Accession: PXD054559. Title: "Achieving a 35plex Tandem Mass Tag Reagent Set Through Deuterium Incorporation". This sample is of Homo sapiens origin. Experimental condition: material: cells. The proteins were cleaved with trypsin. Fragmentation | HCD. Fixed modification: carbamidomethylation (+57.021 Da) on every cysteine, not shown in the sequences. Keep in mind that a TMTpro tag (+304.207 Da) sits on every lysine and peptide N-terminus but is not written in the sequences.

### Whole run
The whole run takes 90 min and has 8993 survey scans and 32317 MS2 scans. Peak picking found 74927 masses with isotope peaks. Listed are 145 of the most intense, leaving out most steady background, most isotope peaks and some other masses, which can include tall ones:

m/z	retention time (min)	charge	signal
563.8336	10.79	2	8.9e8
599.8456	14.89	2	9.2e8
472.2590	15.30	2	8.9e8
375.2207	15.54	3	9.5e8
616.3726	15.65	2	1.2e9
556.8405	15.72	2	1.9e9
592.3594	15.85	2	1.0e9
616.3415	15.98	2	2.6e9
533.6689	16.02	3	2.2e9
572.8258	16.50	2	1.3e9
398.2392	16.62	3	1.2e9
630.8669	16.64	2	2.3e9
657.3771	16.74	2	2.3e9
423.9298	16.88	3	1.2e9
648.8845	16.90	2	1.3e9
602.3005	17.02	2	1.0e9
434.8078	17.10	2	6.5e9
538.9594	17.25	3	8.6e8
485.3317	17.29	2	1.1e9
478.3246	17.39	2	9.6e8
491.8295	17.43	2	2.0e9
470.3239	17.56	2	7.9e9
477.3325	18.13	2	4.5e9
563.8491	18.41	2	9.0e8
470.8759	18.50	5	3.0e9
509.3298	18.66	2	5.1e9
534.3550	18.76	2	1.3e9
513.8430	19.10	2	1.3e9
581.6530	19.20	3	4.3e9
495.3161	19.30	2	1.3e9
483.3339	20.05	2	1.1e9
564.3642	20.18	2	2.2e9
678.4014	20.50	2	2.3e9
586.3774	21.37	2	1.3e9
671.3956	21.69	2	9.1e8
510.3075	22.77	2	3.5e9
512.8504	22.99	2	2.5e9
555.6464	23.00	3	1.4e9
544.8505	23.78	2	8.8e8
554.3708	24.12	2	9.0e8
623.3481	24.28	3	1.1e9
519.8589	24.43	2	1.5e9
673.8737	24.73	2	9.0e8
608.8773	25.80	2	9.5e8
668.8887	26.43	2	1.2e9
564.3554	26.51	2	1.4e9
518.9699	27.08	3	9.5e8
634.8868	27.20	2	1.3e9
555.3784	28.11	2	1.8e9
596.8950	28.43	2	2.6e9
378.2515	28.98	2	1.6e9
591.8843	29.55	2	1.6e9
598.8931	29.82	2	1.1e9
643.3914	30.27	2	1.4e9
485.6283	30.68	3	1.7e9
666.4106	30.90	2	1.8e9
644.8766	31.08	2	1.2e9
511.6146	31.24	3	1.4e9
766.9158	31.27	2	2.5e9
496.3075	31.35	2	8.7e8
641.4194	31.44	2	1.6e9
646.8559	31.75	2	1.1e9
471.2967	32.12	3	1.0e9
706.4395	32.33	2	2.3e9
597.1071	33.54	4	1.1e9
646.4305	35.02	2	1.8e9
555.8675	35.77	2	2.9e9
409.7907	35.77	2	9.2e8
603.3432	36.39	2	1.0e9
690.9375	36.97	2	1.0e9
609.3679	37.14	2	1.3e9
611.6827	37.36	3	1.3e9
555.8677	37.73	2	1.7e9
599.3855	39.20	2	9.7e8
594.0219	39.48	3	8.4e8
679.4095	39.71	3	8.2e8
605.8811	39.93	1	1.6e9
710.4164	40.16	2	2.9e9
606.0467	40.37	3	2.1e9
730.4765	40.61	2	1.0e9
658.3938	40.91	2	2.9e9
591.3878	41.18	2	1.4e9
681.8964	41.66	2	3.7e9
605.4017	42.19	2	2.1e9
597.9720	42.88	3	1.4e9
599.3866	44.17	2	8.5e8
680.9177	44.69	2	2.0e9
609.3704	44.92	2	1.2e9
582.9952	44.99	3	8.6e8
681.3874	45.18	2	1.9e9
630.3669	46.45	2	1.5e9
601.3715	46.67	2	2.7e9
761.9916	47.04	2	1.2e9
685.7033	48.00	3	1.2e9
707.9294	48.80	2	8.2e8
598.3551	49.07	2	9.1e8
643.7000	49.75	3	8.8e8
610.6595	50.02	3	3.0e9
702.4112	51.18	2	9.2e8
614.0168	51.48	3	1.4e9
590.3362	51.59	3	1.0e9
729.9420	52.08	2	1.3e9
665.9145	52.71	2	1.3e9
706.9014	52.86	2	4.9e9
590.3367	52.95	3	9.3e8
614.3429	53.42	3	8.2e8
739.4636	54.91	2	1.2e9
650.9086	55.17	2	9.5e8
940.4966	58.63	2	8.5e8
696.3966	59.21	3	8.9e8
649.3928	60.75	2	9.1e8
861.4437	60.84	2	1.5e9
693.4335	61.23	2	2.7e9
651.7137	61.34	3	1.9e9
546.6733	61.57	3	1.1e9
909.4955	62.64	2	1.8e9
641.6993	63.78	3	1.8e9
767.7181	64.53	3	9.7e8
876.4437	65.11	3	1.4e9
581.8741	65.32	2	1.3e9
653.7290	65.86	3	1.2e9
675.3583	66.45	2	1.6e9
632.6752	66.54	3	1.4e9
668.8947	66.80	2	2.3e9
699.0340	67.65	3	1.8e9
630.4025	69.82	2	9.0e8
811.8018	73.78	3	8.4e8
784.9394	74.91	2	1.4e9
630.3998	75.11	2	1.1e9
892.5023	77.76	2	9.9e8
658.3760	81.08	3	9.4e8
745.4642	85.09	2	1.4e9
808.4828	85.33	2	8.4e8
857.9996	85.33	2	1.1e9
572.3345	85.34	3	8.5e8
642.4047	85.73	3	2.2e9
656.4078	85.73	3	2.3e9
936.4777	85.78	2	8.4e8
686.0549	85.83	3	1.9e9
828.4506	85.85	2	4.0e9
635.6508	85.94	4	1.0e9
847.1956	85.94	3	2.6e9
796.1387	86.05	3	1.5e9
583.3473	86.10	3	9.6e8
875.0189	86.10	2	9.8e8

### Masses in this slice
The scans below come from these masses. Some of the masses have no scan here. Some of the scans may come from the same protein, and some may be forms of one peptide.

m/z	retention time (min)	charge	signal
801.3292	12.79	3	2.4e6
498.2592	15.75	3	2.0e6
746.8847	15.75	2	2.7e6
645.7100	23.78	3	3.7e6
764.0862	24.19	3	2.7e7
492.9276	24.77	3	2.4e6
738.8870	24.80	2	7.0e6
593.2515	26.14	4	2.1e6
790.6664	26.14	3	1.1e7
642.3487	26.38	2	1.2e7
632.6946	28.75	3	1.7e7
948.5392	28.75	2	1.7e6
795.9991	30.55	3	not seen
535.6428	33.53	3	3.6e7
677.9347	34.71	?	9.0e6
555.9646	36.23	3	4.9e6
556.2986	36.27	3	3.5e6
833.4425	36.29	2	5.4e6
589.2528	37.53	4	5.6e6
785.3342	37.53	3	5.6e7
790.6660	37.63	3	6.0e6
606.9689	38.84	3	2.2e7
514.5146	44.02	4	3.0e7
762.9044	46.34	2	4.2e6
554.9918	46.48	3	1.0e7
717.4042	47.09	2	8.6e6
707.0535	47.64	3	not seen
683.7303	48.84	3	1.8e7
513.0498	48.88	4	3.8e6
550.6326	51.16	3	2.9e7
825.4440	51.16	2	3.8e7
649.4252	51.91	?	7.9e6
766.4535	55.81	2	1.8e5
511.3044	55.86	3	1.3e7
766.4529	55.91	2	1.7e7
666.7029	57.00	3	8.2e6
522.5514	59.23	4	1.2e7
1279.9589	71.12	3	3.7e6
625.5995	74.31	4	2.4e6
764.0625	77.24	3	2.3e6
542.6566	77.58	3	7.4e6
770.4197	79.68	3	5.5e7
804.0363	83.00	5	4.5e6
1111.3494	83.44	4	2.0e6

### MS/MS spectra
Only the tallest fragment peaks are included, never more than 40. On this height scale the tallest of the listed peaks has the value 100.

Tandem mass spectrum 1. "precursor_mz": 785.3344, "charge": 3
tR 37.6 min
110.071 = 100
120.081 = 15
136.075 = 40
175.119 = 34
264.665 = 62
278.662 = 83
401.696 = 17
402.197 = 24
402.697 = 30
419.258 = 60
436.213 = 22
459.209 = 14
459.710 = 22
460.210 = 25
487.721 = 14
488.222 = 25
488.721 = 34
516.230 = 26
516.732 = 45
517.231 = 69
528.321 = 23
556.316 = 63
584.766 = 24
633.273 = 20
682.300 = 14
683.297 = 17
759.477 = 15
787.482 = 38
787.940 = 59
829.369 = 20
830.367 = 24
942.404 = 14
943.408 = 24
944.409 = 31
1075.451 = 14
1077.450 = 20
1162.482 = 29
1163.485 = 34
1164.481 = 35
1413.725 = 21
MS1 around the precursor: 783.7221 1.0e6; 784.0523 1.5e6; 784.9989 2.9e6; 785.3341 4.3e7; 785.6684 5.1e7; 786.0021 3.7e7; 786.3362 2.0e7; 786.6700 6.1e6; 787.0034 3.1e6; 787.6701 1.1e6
Proposed peptides:
1. GGHMDDGGYSMNFNMSSSR, probability 99%
Assignments: Imm-H = 110.071 | b3++ = 278.662 | b3 = 556.316 | b2 = 419.258 | Imm-Y = 136.075 | y1 = 175.119 | b8++ = 516.230 | a3 = 528.321 | y4 = 436.213 | b5++ = 401.696 | Imm-F = 120.081 | b6++ = 459.209 | b7++ = 487.721 | y8 = 942.404

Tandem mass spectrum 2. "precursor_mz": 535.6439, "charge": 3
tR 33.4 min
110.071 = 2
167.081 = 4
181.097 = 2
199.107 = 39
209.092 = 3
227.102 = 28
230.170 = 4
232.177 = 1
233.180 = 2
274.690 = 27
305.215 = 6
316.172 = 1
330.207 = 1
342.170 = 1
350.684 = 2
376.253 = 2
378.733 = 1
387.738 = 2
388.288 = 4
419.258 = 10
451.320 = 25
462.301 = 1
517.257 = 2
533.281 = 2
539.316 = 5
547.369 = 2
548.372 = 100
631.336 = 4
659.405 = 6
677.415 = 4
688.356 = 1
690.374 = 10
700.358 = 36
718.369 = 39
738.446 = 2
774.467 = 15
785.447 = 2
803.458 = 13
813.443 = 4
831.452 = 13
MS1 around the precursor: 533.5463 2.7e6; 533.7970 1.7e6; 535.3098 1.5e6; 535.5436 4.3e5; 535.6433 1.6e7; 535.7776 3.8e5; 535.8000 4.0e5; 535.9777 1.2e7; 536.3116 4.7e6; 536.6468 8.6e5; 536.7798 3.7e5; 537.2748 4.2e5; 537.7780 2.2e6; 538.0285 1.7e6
Proposed peptides:
1. NDPSLPEPK, probability 99%
Assignments: y2 = 548.372 | internal PE-CO = 199.107 | b4 = 718.369 | b4-H2O = 700.358 | internal PE = 227.102 | y2++ = 274.690 | y1 = 451.320 | y4 = 774.467 | a5 = 803.458 | b5 = 831.452 | a4 = 690.374 | b1 = 419.258 | y3-H2O = 659.405 | tag ion = 305.215 | y3 = 677.415 | b3 = 631.336 | b5-H2O = 813.443 | internal PE-H2O = 209.092 | b2-NH3 = 517.257 | y4++ = 387.738 | y4-H2O++ = 378.733 | y3-H2O++ = 330.207

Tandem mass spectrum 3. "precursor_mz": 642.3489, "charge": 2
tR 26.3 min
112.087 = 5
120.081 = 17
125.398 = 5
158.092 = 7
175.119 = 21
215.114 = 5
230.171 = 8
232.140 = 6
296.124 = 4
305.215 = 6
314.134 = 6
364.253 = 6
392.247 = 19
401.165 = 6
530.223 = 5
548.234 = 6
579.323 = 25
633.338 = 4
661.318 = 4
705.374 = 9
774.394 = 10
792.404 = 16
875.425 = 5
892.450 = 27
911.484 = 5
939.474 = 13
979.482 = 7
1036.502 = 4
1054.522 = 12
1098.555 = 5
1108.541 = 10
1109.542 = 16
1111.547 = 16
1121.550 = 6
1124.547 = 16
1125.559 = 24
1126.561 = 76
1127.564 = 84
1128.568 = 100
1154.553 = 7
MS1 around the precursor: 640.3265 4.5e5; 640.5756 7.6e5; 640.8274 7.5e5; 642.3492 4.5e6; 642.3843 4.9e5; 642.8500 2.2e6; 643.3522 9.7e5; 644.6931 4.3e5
Proposed peptides:
1. SPSESFIGR, probability 99%
Assignments: y8 = 892.450 | y5 = 579.323 | y1 = 175.119 | b1 = 392.247 | Imm-F = 120.081 | b5 = 792.404 | b6 = 939.474 | b5-H2O = 774.394 | b4 = 705.374 | y1-NH3 = 158.092 | internal PSE = 314.134 | internal PSESF = 548.234 | a1 = 364.253 | tag ion = 305.215 | internal PSES = 401.165 | y2 = 232.140 | y2-NH3 = 215.114 | Imm-R-NH3 = 112.087 | a6 = 911.484 | y8-NH3 = 875.425 | p-H2O++ = 633.338 | internal PSE-H2O = 296.124 | internal PSESFI = 661.318

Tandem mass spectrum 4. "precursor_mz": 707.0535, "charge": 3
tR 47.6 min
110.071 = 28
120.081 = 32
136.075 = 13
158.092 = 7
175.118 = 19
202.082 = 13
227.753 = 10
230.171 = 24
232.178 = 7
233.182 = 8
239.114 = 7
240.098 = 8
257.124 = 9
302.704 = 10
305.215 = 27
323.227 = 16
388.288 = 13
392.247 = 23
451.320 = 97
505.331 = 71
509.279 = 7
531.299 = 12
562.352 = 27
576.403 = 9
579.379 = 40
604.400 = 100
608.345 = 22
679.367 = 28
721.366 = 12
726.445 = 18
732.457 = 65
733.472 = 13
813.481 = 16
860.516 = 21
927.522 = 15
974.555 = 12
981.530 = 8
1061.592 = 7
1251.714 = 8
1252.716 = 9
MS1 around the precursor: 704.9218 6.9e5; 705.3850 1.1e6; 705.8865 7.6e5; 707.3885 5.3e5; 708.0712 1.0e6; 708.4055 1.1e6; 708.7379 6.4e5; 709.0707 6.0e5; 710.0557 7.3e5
Proposed peptides:
1. SLVQQNSMNSFQK, probability 99%
Assignments: b3 = 604.400 | y1 = 451.320 | b2 = 505.331 | b4 = 732.457 | y2 = 579.379 | Imm-F = 120.081 | tag ion = 305.215 | y2-NH3 = 562.352 | b1 = 392.247 | b5 = 860.516 | y3 = 726.445 | y4 = 813.481 | y5 = 927.522 | internal NS = 202.082 | b6 = 974.555 | internal QQ = 257.124 | a3 = 576.403 | b7 = 1061.592

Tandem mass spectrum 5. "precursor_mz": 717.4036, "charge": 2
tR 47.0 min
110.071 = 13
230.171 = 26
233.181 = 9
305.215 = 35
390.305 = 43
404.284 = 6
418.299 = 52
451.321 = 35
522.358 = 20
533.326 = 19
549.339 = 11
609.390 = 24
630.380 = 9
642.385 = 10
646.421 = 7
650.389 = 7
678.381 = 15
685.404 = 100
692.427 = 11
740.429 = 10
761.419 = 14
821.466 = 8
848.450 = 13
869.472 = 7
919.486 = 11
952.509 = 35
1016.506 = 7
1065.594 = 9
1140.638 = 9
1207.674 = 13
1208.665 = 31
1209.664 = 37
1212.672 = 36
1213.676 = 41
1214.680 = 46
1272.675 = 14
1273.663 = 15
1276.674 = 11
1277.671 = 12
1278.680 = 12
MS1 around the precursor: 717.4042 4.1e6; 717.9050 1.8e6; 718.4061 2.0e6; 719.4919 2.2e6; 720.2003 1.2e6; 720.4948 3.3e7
Proposed peptides:
1. IMEM[Oxidation]SAK, probability 80%
2. IM[Oxidation]EMSAK, probability 15%
Same sequence; the site is what is uncertain.
Assignments (best match): p-CH4SO++ = 685.404 | b1 = 418.299 | a1 = 390.305 | tag ion = 305.215 | y1 = 451.321 | y6-CH4SO = 952.509 | y3 = 609.390 | y2 = 522.358 | b3 = 678.381 | b4-CH4SO = 761.419 | b5-CH4SO = 848.450 | b2 = 549.339 | y4-CH4SO = 692.427 | b6-CH4SO = 919.486 | y5-CH4SO = 821.466 | y6 = 1016.506 | a3 = 650.389

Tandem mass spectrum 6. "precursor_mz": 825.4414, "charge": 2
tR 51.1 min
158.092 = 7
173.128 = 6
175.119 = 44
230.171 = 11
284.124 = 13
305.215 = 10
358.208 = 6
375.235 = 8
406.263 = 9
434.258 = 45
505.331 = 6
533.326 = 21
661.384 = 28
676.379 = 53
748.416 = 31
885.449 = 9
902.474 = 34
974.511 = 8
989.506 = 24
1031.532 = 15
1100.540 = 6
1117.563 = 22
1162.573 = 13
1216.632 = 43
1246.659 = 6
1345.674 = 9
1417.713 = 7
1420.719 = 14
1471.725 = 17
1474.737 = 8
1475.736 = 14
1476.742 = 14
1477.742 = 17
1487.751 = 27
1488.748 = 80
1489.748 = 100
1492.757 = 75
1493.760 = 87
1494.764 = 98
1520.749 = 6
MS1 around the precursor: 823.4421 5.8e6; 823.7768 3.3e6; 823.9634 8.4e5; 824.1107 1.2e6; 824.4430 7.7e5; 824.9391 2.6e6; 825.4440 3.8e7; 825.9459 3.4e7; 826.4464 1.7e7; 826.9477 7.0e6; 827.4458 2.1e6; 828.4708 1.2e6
Proposed peptides:
1. EVQSPEGMISLR, probability 90%
Assignments: y6 = 676.379 | b1 = 434.258 | y1 = 175.119 | y11 = 1216.632 | y8 = 902.474 | b4 = 748.416 | b3 = 661.384 | y9 = 989.506 | y10 = 1117.563 | b2 = 533.326 | b7 = 1031.532 | b8 = 1162.573 | internal PEG = 284.124 | tag ion = 305.215 | a1 = 406.263 | b10-NH3 = 1345.674 | y8-NH3 = 885.449 | b6 = 974.511 | y3 = 375.235 | y1-NH3 = 158.092 | y10-NH3 = 1100.540 | a2 = 505.331 | y3-NH3 = 358.208

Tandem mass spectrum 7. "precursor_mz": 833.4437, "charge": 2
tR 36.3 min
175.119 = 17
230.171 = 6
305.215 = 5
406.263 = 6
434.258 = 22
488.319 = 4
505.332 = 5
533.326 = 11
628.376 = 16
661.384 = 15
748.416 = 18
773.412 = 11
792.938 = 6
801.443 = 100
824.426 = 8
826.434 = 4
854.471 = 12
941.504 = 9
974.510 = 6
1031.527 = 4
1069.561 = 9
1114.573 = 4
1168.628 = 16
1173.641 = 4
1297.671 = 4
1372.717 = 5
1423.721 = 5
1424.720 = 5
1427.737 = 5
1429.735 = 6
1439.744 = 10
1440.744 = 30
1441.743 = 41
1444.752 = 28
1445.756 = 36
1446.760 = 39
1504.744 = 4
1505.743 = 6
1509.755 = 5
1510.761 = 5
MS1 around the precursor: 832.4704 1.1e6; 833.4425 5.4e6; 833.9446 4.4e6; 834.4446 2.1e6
Against scan 6, this peptide measures about 16.00 Da heavier. Recurring here: scan 6's b1, b2, b3, b4, b6, b7 and y1.
Proposed peptides:
1. EVQSPEGM[Oxidation]ISLR, probability 99%
Assignments: p-CH4SO++ = 801.443 | b1 = 434.258 | b4 = 748.416 | y1 = 175.119 | y11-CH4SO = 1168.628 | y6-CH4SO = 628.376 | b3 = 661.384 | y8-CH4SO = 854.471 | b2 = 533.326 | y10-CH4SO = 1069.561 | y9-CH4SO = 941.504 | b6 = 974.510 | a1 = 406.263 | a2 = 505.332 | tag ion = 305.215 | b7 = 1031.527 | y4 = 488.319 | b8-CH4SO = 1114.573

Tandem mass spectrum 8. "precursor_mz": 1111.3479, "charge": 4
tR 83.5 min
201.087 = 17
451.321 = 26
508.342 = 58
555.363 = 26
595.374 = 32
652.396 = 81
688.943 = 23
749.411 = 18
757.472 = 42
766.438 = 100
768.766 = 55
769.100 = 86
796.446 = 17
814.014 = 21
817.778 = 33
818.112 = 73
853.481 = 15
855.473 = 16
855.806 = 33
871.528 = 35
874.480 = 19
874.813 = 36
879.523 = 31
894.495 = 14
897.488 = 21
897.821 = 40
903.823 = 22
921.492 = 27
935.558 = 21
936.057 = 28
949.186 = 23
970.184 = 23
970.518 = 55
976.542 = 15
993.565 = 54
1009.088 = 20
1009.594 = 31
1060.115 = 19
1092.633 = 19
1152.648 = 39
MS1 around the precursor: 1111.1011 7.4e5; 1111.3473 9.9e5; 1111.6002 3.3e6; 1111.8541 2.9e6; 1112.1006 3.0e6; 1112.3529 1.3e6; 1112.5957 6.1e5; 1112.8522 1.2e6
Proposed peptides:
1. TIGTKPVAHIDQFTADM[Oxidation]LGSAELAEEVNLNGSGK, probability 99%
Assignments: y5 = 766.438 | b16+++ iso1 = 769.100 | y4 = 652.396 | b17+++ iso1 = 818.112 | y2 = 508.342 | b16+++ = 768.766 | b22+++ iso1 = 970.518 | y7 = 993.565 | b9++ = 757.472 | b16++ = 1152.648 | b19+++ iso1 = 874.813 | b11++ = 871.528 | b17+++ = 817.778 | b18+++ iso1 = 855.806 | y3 = 595.374 | y6 = 879.523 | b13++ iso1 = 1009.594 | b12++ iso1 = 936.057 | y1 = 451.321 | b5++ = 555.363 | b8++ = 688.943 | b22+++ = 970.184 | b12++ = 935.558 | b10++ = 814.014 | b13++ = 1009.088 | y8 = 1092.633 | b19+++ = 874.480 | y5-NH3 = 749.411 | internal AE = 201.087 | b18+++ = 855.473 | y7-NH3 = 976.542

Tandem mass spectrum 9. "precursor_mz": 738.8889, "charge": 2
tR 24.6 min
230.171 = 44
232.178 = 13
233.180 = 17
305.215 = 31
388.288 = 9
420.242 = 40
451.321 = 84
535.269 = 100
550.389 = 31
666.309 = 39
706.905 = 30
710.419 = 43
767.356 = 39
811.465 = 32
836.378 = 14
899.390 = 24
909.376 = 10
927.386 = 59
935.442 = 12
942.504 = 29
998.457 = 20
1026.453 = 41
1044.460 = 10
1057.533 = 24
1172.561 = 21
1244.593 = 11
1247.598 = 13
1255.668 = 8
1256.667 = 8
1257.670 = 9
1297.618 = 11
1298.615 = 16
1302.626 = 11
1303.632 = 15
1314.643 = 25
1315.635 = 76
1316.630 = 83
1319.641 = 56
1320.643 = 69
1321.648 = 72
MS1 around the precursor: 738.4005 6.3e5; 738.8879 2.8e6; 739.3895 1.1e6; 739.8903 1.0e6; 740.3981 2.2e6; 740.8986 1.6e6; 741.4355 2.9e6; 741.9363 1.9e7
Proposed peptides:
1. DDMTCVK, probability 99%
Assignments: b2 = 535.269 | y1 = 451.321 | b5 = 927.386 | y3 = 710.419 | b6 = 1026.453 | b1 = 420.242 | b3 = 666.309 | b4 = 767.356 | y4 = 811.465 | tag ion = 305.215 | y2 = 550.389 | y5 = 942.504 | a5 = 899.390 | y6 = 1057.533 | a6 = 998.457 | b5-H2O = 909.376

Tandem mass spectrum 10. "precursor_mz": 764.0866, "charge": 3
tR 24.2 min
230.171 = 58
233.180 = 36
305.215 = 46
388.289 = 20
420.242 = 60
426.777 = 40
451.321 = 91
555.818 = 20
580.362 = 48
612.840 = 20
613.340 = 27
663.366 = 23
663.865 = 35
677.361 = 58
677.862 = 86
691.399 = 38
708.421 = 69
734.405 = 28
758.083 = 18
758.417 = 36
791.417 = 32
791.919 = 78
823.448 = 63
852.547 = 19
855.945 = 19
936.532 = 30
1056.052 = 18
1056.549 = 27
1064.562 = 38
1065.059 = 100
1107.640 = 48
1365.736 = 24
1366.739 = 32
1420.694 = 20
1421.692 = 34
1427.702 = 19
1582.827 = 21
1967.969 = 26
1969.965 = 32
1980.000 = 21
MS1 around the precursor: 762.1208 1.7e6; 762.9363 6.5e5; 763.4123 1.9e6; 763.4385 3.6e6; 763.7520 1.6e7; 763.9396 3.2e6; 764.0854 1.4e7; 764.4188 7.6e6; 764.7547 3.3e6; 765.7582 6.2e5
Proposed peptides:
1. KDEENELDQEK isolated at M+1, probability 98%
Assignments: y1 = 451.321 | b6++ iso1 = 677.862 | b8++ iso1 = 791.919 | y3 = 708.421 | y4 = 823.448 | b6++ = 677.361 | y2 = 580.362 | tag ion = 305.215 | b2++ = 426.777 | y3-NH3 = 691.399 | p-NH3+++ iso1 = 758.417 | b8++ = 791.417 | y5 = 936.532 | b5++ iso1 = 613.340 | b5++ = 612.840 | b4++ = 555.818 | b2 = 852.547 | p-NH3+++ = 758.083

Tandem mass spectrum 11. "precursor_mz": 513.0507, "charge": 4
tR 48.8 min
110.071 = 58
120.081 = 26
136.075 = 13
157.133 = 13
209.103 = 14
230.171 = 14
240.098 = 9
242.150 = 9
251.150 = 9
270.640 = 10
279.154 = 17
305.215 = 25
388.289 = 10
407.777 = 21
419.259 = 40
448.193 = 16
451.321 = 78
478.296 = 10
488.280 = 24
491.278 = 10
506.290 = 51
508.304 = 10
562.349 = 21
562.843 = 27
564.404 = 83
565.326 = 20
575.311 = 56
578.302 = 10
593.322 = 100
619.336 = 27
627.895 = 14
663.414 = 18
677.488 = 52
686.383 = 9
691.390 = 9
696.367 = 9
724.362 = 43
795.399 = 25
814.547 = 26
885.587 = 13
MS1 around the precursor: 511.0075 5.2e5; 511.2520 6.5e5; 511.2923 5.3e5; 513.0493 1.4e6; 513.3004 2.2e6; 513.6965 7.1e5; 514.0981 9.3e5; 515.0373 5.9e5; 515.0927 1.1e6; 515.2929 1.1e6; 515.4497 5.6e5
Proposed peptides:
1. NSSMALQQAHLLK, probability 99%
Assignments: b3 = 593.322 | y2 = 564.404 | y1 = 451.321 | Imm-H = 110.071 | b3-H2O = 575.311 | y3 = 677.488 | b2 = 506.290 | b4 = 724.362 | b1 = 419.259 | y7-NH3++ = 562.843 | y4 = 814.547 | b5 = 795.399 | tag ion = 305.215 | b2-H2O = 488.280 | y4++ = 407.777 | a3 = 565.326 | y9++ = 663.414 | internal AH = 209.103 | y8++ = 627.895 | y5 = 885.587 | a2 = 478.296 | internal HL = 251.150 | internal LQ = 242.150 | a4 = 696.367

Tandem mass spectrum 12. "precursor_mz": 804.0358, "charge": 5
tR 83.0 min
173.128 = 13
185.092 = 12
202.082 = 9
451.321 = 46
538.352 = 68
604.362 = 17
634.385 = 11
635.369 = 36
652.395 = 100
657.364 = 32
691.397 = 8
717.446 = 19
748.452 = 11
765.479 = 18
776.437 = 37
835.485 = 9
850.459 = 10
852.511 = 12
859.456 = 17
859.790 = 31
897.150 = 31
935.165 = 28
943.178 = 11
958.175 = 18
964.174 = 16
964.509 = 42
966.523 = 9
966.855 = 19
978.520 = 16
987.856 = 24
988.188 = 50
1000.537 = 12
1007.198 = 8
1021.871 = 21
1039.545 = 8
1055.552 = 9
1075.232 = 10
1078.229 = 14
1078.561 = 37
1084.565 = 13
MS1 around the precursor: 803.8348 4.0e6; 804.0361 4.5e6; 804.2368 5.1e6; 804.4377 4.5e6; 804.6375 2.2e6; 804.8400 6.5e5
Proposed peptides:
1. GIEILTDM[Oxidation]SRPVELSDRETLLNSATTSLNSK isolated at M+1, probability 75%
2. GIEILTDM[Oxidation]SRPVELSDRETLLN[Deamidated]SATTSLNSK, probability 10%
3. other, probability 15%
The extra dalton could be deamidation or an isotope peak.
Assignments (best match): y3 = 652.395 | y2 = 538.352 | b24+++ iso1 = 988.188 | y1 = 451.321 | b23+++ iso1 = 964.509 | y3-NH3 = 635.369 | b20+++ iso1 = 859.790 | b21+++ = 897.150 | b22+++ = 935.165 | b24+++ = 987.856 | b4 = 717.446 | y4 = 765.479 | b20+++ = 859.456 | b3 = 604.362 | b23+++ = 964.174 | y5 = 852.511 | y3-H2O = 634.385 | y4-NH3 = 748.452 | internal NS = 202.082 | y5-NH3 = 835.485

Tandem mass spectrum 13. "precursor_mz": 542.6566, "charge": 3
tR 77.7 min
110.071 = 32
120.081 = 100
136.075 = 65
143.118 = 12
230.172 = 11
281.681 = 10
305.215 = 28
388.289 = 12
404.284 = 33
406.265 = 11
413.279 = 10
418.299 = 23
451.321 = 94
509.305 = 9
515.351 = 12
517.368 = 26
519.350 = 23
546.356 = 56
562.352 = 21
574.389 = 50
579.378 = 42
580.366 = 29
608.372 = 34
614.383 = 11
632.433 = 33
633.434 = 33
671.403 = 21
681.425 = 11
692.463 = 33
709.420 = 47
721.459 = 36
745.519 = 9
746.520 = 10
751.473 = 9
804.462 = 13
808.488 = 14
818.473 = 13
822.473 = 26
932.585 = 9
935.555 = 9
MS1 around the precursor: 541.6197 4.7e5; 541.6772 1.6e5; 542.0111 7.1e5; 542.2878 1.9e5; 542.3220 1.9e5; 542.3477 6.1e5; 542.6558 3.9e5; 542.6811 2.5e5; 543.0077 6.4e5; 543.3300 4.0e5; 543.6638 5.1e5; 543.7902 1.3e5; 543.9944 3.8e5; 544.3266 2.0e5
Proposed peptides:
1. LQYVFGYK, probability 99%
Assignments: Imm-F = 120.081 | y1 = 451.321 | Imm-Y = 136.075 | b2 = 546.356 | b3 = 709.420 | tag ion = 305.215 | b1 = 418.299 | y3 = 671.403 | b4 = 808.488 | y4 = 818.473 | y2 = 614.383 | a3 = 681.425

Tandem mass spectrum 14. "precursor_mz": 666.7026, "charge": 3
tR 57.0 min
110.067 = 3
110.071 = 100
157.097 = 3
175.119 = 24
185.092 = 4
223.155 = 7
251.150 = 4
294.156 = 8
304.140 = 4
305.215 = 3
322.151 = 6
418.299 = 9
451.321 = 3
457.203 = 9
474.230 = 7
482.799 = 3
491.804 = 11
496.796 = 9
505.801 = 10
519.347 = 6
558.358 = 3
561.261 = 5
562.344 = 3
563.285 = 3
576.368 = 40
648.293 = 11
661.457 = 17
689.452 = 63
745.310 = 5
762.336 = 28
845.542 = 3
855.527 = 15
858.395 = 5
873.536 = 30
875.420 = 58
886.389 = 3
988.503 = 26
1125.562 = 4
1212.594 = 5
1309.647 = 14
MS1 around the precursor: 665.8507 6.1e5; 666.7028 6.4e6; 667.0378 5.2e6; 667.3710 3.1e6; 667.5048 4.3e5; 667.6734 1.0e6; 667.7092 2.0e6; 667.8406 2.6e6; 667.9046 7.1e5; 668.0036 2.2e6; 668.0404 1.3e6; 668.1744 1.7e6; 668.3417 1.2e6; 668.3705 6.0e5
Proposed peptides:
1. LTGIPSHILNSSPSDR, probability 99%
Assignments: Imm-H = 110.071 | b4 = 689.452 | y8 = 875.420 | b3 = 576.368 | b6 = 873.536 | y7 = 762.336 | y9 = 988.503 | y1 = 175.119 | a4 = 661.457 | b6-H2O = 855.527 | y12 = 1309.647 | y6 = 648.293 | b7++ = 505.801 | y4-NH3 = 457.203 | b7-H2O++ = 496.796 | b1 = 418.299 | y4 = 474.230 | internal HI-CO = 223.155 | b2 = 519.347 | internal PSH = 322.151 | y5 = 561.261 | y11 = 1212.594 | y7-NH3 = 745.310 | y8-NH3 = 858.395 | internal PS = 185.092 | y10 = 1125.562 | internal PSH-H2O = 304.140 | internal HI = 251.150 | internal PS-CO = 157.097 | b8++ = 562.344 | y10++ = 563.285 | a6 = 845.542 | tag ion = 305.215 | b3-H2O = 558.358

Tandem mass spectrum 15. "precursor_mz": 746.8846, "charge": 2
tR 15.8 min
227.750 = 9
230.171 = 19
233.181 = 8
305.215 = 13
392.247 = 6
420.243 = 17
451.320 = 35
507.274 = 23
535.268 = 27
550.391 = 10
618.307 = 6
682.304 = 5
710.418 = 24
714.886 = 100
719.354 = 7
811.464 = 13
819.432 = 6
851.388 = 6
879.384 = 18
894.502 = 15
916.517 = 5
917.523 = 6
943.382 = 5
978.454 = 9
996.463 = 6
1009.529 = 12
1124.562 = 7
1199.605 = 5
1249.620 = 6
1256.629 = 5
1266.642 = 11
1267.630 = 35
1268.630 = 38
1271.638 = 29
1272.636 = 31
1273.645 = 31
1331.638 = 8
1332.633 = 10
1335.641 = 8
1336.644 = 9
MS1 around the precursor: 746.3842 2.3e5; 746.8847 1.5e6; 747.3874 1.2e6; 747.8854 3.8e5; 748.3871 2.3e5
Against scan 9, this peptide measures about 15.99 Da heavier. Shared peaks include scan 9's b1, b2, y1, y2, y3 and y4. Moved by the same mass: that scan's b3 to 682.304, b5 to 943.382.
Proposed peptides:
1. DDM[Oxidation]TCVK, probability 99%
Assignments: p-CH4SO++ = 714.886 | y1 = 451.320 | b2 = 535.268 | y3 = 710.418 | a2 = 507.274 | b5-CH4SO = 879.384 | b1 = 420.243 | y5-CH4SO = 894.502 | y4 = 811.464 | tag ion = 305.215 | y6-CH4SO = 1009.529 | y2 = 550.391 | b6-CH4SO = 978.454 | b4-CH4SO = 719.354 | b3-CH4SO = 618.307 | a1 = 392.247 | b3 = 682.304 | b5 = 943.382

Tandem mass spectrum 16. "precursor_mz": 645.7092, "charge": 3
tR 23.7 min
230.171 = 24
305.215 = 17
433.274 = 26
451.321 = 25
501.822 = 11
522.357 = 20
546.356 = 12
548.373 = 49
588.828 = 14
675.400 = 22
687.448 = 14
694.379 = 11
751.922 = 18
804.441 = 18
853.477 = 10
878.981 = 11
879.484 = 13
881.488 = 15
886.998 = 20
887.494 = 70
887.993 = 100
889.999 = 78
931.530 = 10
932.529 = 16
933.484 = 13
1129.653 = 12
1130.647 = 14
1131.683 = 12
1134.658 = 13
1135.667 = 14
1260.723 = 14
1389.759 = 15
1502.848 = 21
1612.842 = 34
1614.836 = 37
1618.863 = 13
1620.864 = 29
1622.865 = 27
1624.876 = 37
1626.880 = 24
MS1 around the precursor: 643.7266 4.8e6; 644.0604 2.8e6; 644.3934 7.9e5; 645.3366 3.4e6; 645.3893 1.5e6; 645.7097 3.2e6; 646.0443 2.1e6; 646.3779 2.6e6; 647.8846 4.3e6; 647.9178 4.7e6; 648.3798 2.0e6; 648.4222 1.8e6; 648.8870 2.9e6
Proposed peptides:
1. QLEEEQAVRPK, probability 99%
Assignments: y2 = 548.373 | b1 = 433.274 | y1 = 451.321 | b3 = 675.400 | y10 = 1502.848 | y10++ = 751.922 | b4 = 804.441 | tag ion = 305.215 | y9 = 1389.759 | y8 = 1260.723 | y3-NH3 = 687.448 | b5 = 933.484 | b2 = 546.356 | y7 = 1131.683 | y6++ = 501.822 | b9++ = 694.379

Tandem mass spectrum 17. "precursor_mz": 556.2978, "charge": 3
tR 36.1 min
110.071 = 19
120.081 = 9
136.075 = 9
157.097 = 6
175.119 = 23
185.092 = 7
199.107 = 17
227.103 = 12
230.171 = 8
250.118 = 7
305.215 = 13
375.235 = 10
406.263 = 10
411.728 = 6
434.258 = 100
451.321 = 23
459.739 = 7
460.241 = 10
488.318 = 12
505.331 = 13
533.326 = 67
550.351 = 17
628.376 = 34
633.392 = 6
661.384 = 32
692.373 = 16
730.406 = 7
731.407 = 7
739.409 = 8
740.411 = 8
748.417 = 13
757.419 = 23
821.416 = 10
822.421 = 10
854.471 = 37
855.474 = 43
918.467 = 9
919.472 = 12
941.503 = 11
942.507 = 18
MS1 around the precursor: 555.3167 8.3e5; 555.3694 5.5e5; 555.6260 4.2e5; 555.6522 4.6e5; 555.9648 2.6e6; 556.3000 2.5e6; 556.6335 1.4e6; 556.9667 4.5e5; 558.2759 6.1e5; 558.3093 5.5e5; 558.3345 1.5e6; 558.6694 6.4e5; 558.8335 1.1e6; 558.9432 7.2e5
Proposed peptides:
1. EVQSPEGM[Oxidation]ISLR isolated at M+1, probability 99%
Assignments: b1 = 434.258 | b2 = 533.326 | y8-CH4SO iso1 = 855.474 | y8-CH4SO = 854.471 | y6-CH4SO = 628.376 | b3 = 661.384 | y1 = 175.119 | y7-CH4SO = 757.419 | y9-CH4SO iso1 = 942.507 | internal PE-CO = 199.107 | y6 = 692.373 | tag ion = 305.215 | a2 = 505.331 | b4 = 748.417 | y8 iso1 = 919.472 | internal PE = 227.103 | y4 = 488.318 | y9-CH4SO = 941.503 | y8++ iso1 = 460.241 | y7 iso1 = 822.421 | y3 = 375.235 | y7 = 821.416 | a1 = 406.263 | y8 = 918.467 | b4-H2O iso1 = 731.407 | b4-H2O = 730.406 | y8++ = 459.739 | internal SP = 185.092 | a3 = 633.392 | internal SP-CO = 157.097

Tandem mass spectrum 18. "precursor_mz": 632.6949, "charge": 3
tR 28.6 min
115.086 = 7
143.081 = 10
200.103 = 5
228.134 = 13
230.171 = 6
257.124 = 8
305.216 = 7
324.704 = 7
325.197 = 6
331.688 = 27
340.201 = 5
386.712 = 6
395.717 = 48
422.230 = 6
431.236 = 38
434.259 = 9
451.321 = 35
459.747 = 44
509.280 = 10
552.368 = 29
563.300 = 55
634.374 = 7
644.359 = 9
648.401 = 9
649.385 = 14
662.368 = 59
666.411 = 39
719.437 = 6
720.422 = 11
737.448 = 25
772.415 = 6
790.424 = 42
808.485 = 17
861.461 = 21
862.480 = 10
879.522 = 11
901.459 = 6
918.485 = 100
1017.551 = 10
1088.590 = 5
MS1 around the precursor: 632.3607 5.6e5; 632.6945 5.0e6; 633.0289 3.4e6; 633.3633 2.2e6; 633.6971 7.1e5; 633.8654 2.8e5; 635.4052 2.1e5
Proposed peptides:
1. EEVQAGVAAANTK, probability 99%
Assignments: b6 = 918.485 | b3 = 662.368 | b2 = 563.300 | b4 = 790.424 | y3 = 666.411 | y1 = 451.321 | y2 = 552.368 | y4 = 737.448 | b5 = 861.461 | y5 = 808.485 | y3-NH3 = 649.385 | internal VQ = 228.134 | y6 = 879.522 | y4-NH3 = 720.422 | internal AA = 143.081 | b7 = 1017.551 | y3-H2O = 648.401 | b1 = 434.259 | b3-H2O = 644.359 | internal QAG = 257.124 | a3 = 634.374 | y3-H2O++ = 324.704 | internal AA-CO = 115.086 | tag ion = 305.216 | y3-NH3++ = 325.197 | y4-H2O = 719.437 | b6-NH3 = 901.459 | b4-H2O = 772.415 | internal QA = 200.103 | b8 = 1088.590

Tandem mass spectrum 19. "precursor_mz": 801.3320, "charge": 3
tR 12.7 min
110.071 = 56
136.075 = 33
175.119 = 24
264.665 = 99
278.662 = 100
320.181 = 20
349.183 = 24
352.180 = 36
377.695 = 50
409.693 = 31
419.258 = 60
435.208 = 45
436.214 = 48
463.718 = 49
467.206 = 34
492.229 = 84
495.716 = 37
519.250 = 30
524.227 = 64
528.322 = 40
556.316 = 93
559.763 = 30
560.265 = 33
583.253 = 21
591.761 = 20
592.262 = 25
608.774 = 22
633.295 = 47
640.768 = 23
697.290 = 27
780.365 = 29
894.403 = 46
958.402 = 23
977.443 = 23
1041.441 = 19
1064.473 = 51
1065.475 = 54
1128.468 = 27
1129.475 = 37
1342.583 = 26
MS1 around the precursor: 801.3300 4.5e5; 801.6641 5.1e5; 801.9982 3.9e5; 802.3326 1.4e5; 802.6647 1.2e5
Against scan 1, this peptide measures about 47.99 Da heavier. The peaks in common include that scan's b2, b3, b3++, y1 and y4.
Proposed peptides:
1. GGHM[Oxidation]DDGGYSM[Dioxidation]NFNMSSSR, probability 75%
2. GGHM[Oxidation]DDGGYSMNFNM[Dioxidation]SSSR, probability 10%
Same sequence; the site is what is uncertain.
Assignments (best match): b3++ = 278.662 | b3 = 556.316 | b8++ = 524.227 | b2 = 419.258 | Imm-H = 110.071 | y4 = 436.214 | a3 = 528.322 | b7++ = 495.716 | b4++ = 352.180 | b6++ = 467.206 | Imm-Y = 136.075 | b5++ = 409.693 | y1 = 175.119 | y3 = 349.183

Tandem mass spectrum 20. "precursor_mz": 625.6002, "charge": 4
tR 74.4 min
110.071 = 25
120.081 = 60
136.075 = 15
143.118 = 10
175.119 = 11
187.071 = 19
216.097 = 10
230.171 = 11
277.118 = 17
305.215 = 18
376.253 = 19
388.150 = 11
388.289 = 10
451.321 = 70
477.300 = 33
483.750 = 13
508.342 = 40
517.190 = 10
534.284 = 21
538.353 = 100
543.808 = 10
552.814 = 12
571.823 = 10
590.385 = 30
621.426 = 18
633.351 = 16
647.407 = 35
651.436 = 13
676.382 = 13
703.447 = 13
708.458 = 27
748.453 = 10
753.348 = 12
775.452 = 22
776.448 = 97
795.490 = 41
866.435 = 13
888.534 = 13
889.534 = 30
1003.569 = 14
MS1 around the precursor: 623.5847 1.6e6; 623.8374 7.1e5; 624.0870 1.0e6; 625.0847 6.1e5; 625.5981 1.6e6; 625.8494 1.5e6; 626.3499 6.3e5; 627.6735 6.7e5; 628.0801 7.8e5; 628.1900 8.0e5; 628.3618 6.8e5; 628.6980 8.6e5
Proposed peptides:
1. ATLGELNTMNNQLSGLSK, probability 99%
Assignments: y2 = 538.353 | b5 = 776.448 | y1 = 451.321 | y5 = 795.490 | b4 = 647.407 | b2 = 477.300 | b3 = 590.385 | b6 = 889.534 | y4 = 708.458 | b1 = 376.253 | internal GE = 187.071 | tag ion = 305.215 | b7 = 1003.569 | y3 = 651.436 | internal NT = 216.097 | a5 = 748.453

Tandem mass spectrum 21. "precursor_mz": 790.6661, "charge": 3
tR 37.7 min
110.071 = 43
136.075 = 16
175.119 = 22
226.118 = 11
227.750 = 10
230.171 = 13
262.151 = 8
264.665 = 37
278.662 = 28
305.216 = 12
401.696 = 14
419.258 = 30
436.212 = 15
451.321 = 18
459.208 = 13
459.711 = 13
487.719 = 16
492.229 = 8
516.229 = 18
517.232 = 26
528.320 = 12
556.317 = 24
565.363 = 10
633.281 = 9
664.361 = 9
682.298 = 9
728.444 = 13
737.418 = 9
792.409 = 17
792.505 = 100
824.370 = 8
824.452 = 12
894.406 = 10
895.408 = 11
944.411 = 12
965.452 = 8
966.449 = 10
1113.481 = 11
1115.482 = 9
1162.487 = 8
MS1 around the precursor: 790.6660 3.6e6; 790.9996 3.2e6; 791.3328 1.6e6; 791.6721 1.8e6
Compared with scan 1, the neutral mass is about 16.00 Da heavier. Shared peaks include that scan's b3, b3++, b5++, b6++, b7++, b8++, y1 and y4.
Proposed peptides:
1. GGHMDDGGYSM[Oxidation]NFNMSSSR, probability 75%
2. GGHMDDGGYSMNFNM[Oxidation]SSSR, probability 20%
Same sequence; the site is what is uncertain.
Assignments (best match): Imm-H = 110.071 | b2 = 419.258 | b3++ = 278.662 | b3 = 556.317 | y1 = 175.119 | b8++ = 516.229 | Imm-Y = 136.075 | b7++ = 487.719 | y4 = 436.212 | b5++ = 401.696 | b6++ iso1 = 459.711 | b6++ = 459.208 | a3 = 528.320 | tag ion = 305.216 | y2 = 262.151

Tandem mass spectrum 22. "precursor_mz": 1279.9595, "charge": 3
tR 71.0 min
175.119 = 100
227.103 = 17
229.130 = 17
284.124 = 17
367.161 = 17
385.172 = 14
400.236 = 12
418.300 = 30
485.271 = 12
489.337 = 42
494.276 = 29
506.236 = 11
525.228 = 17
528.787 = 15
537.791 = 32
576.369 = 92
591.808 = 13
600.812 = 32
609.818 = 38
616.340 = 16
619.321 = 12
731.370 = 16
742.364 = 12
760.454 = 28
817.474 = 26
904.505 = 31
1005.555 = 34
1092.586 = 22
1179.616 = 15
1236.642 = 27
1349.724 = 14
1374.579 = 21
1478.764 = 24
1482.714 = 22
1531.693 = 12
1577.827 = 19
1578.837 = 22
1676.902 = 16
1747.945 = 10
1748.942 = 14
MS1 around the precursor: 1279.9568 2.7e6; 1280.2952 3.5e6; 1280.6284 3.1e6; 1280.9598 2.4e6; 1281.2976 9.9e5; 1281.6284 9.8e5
Proposed peptides: unknown

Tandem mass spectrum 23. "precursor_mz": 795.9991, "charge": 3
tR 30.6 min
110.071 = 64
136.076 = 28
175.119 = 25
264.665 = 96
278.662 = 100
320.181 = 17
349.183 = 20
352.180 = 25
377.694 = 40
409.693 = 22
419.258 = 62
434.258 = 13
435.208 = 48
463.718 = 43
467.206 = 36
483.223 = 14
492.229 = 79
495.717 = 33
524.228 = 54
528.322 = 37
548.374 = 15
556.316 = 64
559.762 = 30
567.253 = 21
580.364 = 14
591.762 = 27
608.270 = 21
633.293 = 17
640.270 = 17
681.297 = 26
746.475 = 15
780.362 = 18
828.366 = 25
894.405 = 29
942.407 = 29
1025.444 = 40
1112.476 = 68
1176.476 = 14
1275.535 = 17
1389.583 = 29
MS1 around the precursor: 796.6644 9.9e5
Compared with scan 1, the neutral mass is about 31.99 Da heavier. The peaks in common include scan 1's b2, b3, b3++, y1 and y8.
Proposed peptides:
1. GGHM[Oxidation]DDGGYSM[Oxidation]NFNMSSSR, probability 99%
Assignments: b3++ = 278.662 | y10-CH4SO = 1112.476 | b3 = 556.316 | Imm-H = 110.071 | b2 = 419.258 | b8++ = 524.228 | y9-CH4SO = 1025.444 | a3 = 528.322 | b6++ = 467.206 | b7++ = 495.717 | y8 = 942.407 | y13-CH4SO = 1389.583 | Imm-Y = 136.076 | y6 = 681.297 | y1 = 175.119 | b4++ = 352.180 | y7 = 828.366 | b5++ = 409.693 | y5 = 567.253 | y3 = 349.183 | y11-CH4SO = 1275.535 | b10-H2O++ = 640.270 | y10 = 1176.476

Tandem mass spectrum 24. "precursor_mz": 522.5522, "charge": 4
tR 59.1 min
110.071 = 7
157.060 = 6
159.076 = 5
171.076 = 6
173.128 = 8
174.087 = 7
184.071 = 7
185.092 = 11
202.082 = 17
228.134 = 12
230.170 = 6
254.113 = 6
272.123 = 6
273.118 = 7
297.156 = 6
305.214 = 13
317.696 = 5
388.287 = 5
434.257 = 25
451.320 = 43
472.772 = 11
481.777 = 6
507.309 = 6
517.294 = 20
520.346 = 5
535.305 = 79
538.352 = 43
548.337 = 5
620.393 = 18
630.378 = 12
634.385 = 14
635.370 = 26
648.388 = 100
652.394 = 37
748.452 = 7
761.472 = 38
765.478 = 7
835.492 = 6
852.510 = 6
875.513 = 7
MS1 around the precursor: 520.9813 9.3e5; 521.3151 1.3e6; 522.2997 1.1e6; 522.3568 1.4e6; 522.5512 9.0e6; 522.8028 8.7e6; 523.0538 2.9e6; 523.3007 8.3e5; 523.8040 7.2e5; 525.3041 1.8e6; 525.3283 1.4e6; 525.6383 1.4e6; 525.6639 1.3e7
Proposed peptides:
1. ETLLNSATTSLNSK, probability 99%
Assignments: b3 = 648.388 | b2 = 535.305 | y2 = 538.352 | y1 = 451.320 | b4 = 761.472 | y3 = 652.394 | y3-NH3 = 635.370 | b1 = 434.257 | b2-H2O = 517.294 | a3 = 620.393 | internal NS = 202.082 | y3-H2O = 634.385 | tag ion = 305.214 | b3-H2O = 630.378 | internal LN = 228.134 | internal NS-H2O = 184.071 | b5 = 875.513 | internal NS-CO = 174.087 | internal NSA = 273.118 | y4 = 765.478 | y4-NH3 = 748.452 | y5 = 852.510 | a2 = 507.309 | y5-NH3 = 835.492 | y3-H2O++ = 317.696 | y2-H2O = 520.346 | internal SA = 159.076

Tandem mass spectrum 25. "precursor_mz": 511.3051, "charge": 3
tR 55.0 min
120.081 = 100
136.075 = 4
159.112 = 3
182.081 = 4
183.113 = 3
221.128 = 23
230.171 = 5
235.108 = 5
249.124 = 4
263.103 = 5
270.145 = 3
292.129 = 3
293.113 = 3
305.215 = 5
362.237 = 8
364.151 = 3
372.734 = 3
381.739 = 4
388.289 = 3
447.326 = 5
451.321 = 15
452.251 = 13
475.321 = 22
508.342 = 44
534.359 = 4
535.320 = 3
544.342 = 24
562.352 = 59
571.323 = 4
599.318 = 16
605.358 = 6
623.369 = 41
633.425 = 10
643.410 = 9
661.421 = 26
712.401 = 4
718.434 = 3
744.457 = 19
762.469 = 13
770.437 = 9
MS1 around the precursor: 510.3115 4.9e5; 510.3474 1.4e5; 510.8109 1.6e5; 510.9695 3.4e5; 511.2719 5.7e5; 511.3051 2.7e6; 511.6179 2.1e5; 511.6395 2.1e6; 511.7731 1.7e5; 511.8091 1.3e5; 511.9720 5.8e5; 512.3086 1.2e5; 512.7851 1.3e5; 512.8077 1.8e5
Proposed peptides:
1. GLSVTFDGK, probability 99%
Assignments: Imm-F = 120.081 | b3 = 562.352 | y2 = 508.342 | y3 = 623.369 | b4 = 661.421 | b3-H2O = 544.342 | internal TF-CO = 221.128 | b2 = 475.321 | b5-H2O = 744.457 | y1 = 451.321 | b5 = 762.469 | a4 = 633.425 | b4-H2O = 643.410 | y4 = 770.437 | b1 = 362.237 | y3-H2O = 605.358 | internal FD = 263.103 | a2 = 447.326 | tag ion = 305.215 | internal FD-CO = 235.108 | a3 = 534.359 | internal TF = 249.124 | internal TFD = 364.151

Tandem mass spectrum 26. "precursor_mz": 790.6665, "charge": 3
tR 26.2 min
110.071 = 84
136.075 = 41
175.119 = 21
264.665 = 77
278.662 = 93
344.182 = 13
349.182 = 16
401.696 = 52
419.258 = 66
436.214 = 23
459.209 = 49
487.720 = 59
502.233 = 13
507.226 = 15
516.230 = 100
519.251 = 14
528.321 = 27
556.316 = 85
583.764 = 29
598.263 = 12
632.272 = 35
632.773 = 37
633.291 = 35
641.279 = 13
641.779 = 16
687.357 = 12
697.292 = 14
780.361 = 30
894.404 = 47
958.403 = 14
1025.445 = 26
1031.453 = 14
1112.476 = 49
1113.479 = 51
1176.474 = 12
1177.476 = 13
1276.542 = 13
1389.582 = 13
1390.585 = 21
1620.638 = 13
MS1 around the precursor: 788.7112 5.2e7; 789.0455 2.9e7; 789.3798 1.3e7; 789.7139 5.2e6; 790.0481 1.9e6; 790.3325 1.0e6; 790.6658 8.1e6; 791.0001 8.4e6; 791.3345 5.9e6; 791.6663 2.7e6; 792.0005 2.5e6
Against scan 23, this peptide measures about 16.00 Da lighter. Recurring here: that scan's b2, b3, b3++, y1, y3 and y10. Shifted by that mass, divided by the ion's charge: that scan's b4++ to 344.182, b5++ to 401.696, b6++ to 459.209, b7++ to 487.720, b8++ to 516.230.
Proposed peptides:
1. GGHMDDGGYSMNFNM[Oxidation]SSSR, probability 98%
Assignments: b8++ = 516.230 | b3++ = 278.662 | b3 = 556.316 | Imm-H = 110.071 | b2 = 419.258 | b7++ = 487.720 | b5++ = 401.696 | y10-CH4SO iso1 = 1113.479 | y10-CH4SO = 1112.476 | b6++ = 459.209 | y8-CH4SO = 894.404 | Imm-Y = 136.075 | b10-H2O++ iso1 = 632.773 | y6-CH4SO = 633.291 | b10-H2O++ = 632.272 | y7-CH4SO = 780.361 | a3 = 528.321 | y9-CH4SO = 1025.445 | y4 = 436.214 | y13-CH4SO iso1 = 1390.585 | y1 = 175.119 | b10++ iso1 = 641.779 | y3 = 349.182 | b8-H2O++ = 507.226 | y8 = 958.403 | y5-CH4SO = 519.251 | b8 = 1031.453 | y6 = 697.292 | b10++ = 641.279 | y10 iso1 = 1177.476 | b4++ = 344.182 | y13-CH4SO = 1389.582 | b4 = 687.357 | y10 = 1176.474

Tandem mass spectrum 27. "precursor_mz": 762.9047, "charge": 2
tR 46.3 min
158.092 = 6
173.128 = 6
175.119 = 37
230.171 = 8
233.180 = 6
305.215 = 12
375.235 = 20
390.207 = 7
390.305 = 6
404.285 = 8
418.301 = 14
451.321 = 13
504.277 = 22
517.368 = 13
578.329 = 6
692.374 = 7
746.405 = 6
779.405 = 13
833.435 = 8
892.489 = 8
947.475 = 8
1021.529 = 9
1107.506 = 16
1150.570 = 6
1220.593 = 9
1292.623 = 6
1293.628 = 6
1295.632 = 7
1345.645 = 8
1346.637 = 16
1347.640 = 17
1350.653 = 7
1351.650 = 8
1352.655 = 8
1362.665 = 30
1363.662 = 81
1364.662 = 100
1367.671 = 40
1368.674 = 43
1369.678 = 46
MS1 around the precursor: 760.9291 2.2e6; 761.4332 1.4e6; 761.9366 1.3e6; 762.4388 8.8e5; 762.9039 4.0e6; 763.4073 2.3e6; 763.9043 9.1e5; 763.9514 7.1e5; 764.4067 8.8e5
Proposed peptides:
1. LCNSLEESIR, probability 99%
Assignments: y1 = 175.119 | y4 = 504.277 | y3 = 375.235 | y9 = 1107.506 | b1 = 418.301 | b4 = 779.405 | tag ion = 305.215 | b8-NH3 = 1220.593 | b6 = 1021.529 | y8 = 947.475 | y7 = 833.435 | b5 = 892.489 | b3 = 692.374 | a1 = 390.305 | y6 = 746.405 | b7 = 1150.570 | b2 = 578.329 | y1-NH3 = 158.092

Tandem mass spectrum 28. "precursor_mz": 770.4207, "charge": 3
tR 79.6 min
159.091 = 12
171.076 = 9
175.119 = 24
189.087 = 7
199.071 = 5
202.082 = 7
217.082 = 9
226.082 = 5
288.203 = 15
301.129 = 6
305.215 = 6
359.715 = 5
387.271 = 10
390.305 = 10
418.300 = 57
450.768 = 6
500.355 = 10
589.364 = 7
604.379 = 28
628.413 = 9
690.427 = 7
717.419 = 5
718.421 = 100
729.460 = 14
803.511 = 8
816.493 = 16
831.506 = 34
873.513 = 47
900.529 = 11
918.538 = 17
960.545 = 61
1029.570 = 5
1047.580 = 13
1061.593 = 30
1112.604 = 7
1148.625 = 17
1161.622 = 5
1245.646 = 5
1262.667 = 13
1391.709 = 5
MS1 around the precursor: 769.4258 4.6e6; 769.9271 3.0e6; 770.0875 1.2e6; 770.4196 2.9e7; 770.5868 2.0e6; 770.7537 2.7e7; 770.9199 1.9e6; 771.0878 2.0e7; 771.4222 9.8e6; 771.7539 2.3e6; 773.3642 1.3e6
Proposed peptides:
1. IWNLSENSTSGSTQLVLR, probability 99%
Assignments: b3 = 718.421 | y9 = 960.545 | b1 = 418.300 | y8 = 873.513 | b4 = 831.506 | y10 = 1061.593 | b2 = 604.379 | y1 = 175.119 | y11 = 1148.625 | b5 = 918.538 | y7 = 816.493 | y2 = 288.203 | y6 = 729.460 | y12 = 1262.667 | b6 = 1047.580 | Imm-W = 159.091 | b5-H2O = 900.529 | y4 = 500.355 | a1 = 390.305 | y3 = 387.271 | internal ST-H2O = 171.076 | y5 = 628.413 | internal SE = 217.082 | a4 = 803.511 | internal ST = 189.087 | a3 = 690.427 | internal NS = 202.082 | internal WN = 301.129 | tag ion = 305.215 | y12-NH3 = 1245.646 | internal SE-H2O = 199.071 | y13 = 1391.709 | b7 = 1161.622 | b6-H2O = 1029.570

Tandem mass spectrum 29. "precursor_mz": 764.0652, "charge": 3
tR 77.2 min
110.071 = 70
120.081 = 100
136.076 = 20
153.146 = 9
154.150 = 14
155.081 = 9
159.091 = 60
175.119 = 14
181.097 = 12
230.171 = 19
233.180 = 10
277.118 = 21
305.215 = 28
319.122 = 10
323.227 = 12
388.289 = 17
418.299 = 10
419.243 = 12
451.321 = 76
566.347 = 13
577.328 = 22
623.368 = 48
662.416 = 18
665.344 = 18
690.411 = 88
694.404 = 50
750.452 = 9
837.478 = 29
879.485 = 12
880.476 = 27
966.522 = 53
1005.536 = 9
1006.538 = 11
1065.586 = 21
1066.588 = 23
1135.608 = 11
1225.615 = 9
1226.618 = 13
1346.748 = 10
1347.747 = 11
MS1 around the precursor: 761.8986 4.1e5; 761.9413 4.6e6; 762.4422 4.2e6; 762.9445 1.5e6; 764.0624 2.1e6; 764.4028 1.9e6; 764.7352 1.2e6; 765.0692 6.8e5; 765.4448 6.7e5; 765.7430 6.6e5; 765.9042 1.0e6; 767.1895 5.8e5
Proposed peptides:
1. GTGGIFEVCWNAAGDK, probability 99%
Assignments: Imm-F = 120.081 | b5 = 690.411 | y1 = 451.321 | Imm-W = 159.091 | b7 = 966.522 | y4 = 694.404 | y3 = 623.368 | b6 = 837.478 | tag ion = 305.215 | b8 iso1 = 1066.588 | b4 = 577.328 | internal FE = 277.118 | b8 = 1065.586 | a5 = 662.416 | y2 = 566.347 | b9 iso1 = 1226.618 | y6 = 879.485 | b9 = 1225.615

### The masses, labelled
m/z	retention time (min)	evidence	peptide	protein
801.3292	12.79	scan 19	GGHM[Oxidation]DDGGYSM[Dioxidation]NFNMSSSR (site uncertain)	RBMX (or a close relative)
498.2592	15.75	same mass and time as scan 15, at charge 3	DDM[Oxidation]TCVK	ALDH9A1
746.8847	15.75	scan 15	DDM[Oxidation]TCVK	ALDH9A1
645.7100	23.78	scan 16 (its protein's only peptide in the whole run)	QLEEEQAVRPK	CCNB1 (rests on one peptide)
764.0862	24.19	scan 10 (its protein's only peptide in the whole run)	KDEENELDQEK isolated at M+1	DGCR8 (rests on one peptide)
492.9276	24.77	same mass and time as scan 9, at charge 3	DDMTCVK	ALDH9A1
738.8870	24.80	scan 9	DDMTCVK	ALDH9A1
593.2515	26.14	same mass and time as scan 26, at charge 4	GGHMDDGGYSMNFNM[Oxidation]SSSR	RBMX (or a close relative)
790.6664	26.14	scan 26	GGHMDDGGYSMNFNM[Oxidation]SSSR	RBMX (or a close relative)
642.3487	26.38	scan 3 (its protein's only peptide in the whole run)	SPSESFIGR	PRKD1 (rests on one peptide)
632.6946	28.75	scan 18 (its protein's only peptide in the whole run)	EEVQAGVAAANTK	IQGAP3 (rests on one peptide)
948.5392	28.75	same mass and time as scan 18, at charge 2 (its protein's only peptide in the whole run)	EEVQAGVAAANTK	IQGAP3 (rests on one peptide)
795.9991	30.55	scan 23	GGHM[Oxidation]DDGGYSM[Oxidation]NFNMSSSR	RBMX (or a close relative)
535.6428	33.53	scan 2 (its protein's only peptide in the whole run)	NDPSLPEPK	NARS1 (rests on one peptide)
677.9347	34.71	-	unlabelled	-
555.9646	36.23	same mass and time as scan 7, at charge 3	EVQSPEGM[Oxidation]ISLR	NOL6
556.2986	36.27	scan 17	EVQSPEGM[Oxidation]ISLR isolated at M+1	NOL6
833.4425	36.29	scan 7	EVQSPEGM[Oxidation]ISLR	NOL6
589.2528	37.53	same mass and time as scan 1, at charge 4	GGHMDDGGYSMNFNMSSSR	RBMX (or a close relative)
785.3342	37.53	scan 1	GGHMDDGGYSMNFNMSSSR	RBMX (or a close relative)
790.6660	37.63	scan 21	GGHMDDGGYSM[Oxidation]NFNMSSSR (site uncertain)	RBMX (or a close relative)
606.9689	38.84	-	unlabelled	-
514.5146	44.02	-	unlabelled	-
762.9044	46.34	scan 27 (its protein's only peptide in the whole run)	LCNSLEESIR	UPF2 (rests on one peptide)
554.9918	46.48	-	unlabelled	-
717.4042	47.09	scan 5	IMEM[Oxidation]SAK (site uncertain)	ALDH9A1
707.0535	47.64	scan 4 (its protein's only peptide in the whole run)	SLVQQNSMNSFQK	POLQ (rests on one peptide)
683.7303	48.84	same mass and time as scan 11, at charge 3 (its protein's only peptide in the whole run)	NSSMALQQAHLLK	HTT (rests on one peptide)
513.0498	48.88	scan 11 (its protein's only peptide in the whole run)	NSSMALQQAHLLK	HTT (rests on one peptide)
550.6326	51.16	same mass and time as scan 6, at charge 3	EVQSPEGMISLR	NOL6
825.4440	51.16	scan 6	EVQSPEGMISLR	NOL6
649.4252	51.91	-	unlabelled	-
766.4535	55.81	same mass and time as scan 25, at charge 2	GLSVTFDGK	SETD3
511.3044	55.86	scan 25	GLSVTFDGK	SETD3
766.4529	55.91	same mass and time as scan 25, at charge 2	GLSVTFDGK	SETD3
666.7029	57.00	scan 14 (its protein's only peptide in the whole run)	LTGIPSHILNSSPSDR	CRADD (rests on one peptide)
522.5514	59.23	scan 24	ETLLNSATTSLNSK	CCT4
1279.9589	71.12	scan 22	unlabelled	-
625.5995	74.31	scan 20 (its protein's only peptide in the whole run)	ATLGELNTMNNQLSGLSK	TOM1L1 (rests on one peptide)
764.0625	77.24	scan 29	GTGGIFEVCWNAAGDK	TBL1XR1
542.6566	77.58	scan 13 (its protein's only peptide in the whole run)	LQYVFGYK	NSMCE3 (rests on one peptide)
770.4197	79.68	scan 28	IWNLSENSTSGSTQLVLR	TBL1XR1
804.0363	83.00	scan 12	GIEILTDM[Oxidation]SRPVELSDRETLLNSATTSLNSK isolated at M+1 (uncertain)	CCT4
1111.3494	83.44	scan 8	TIGTKPVAHIDQFTADM[Oxidation]LGSAELAEEVNLNGSGK	CCT4

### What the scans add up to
- Scans 5, 9 and 15: 2 peptides of 4-trimethylaminobutyraldehyde dehydrogenase (ALDH9A1, P49189). These scans cover residues 240-246 and 383-389 of its 494 residues.
- Scans 8, 12 and 24: 3 peptides of T-complex protein 1 subunit delta (CCT4, P50991). These scans cover residues 144-174 and 339-372 of its 539 residues.
- Scans 28 and 29: 2 peptides of F-box-like/WD repeat-containing protein TBL1XR1 (TBL1XR1, Q9BZK7). These scans cover residues 195-212 and 482-497 of its 514 residues.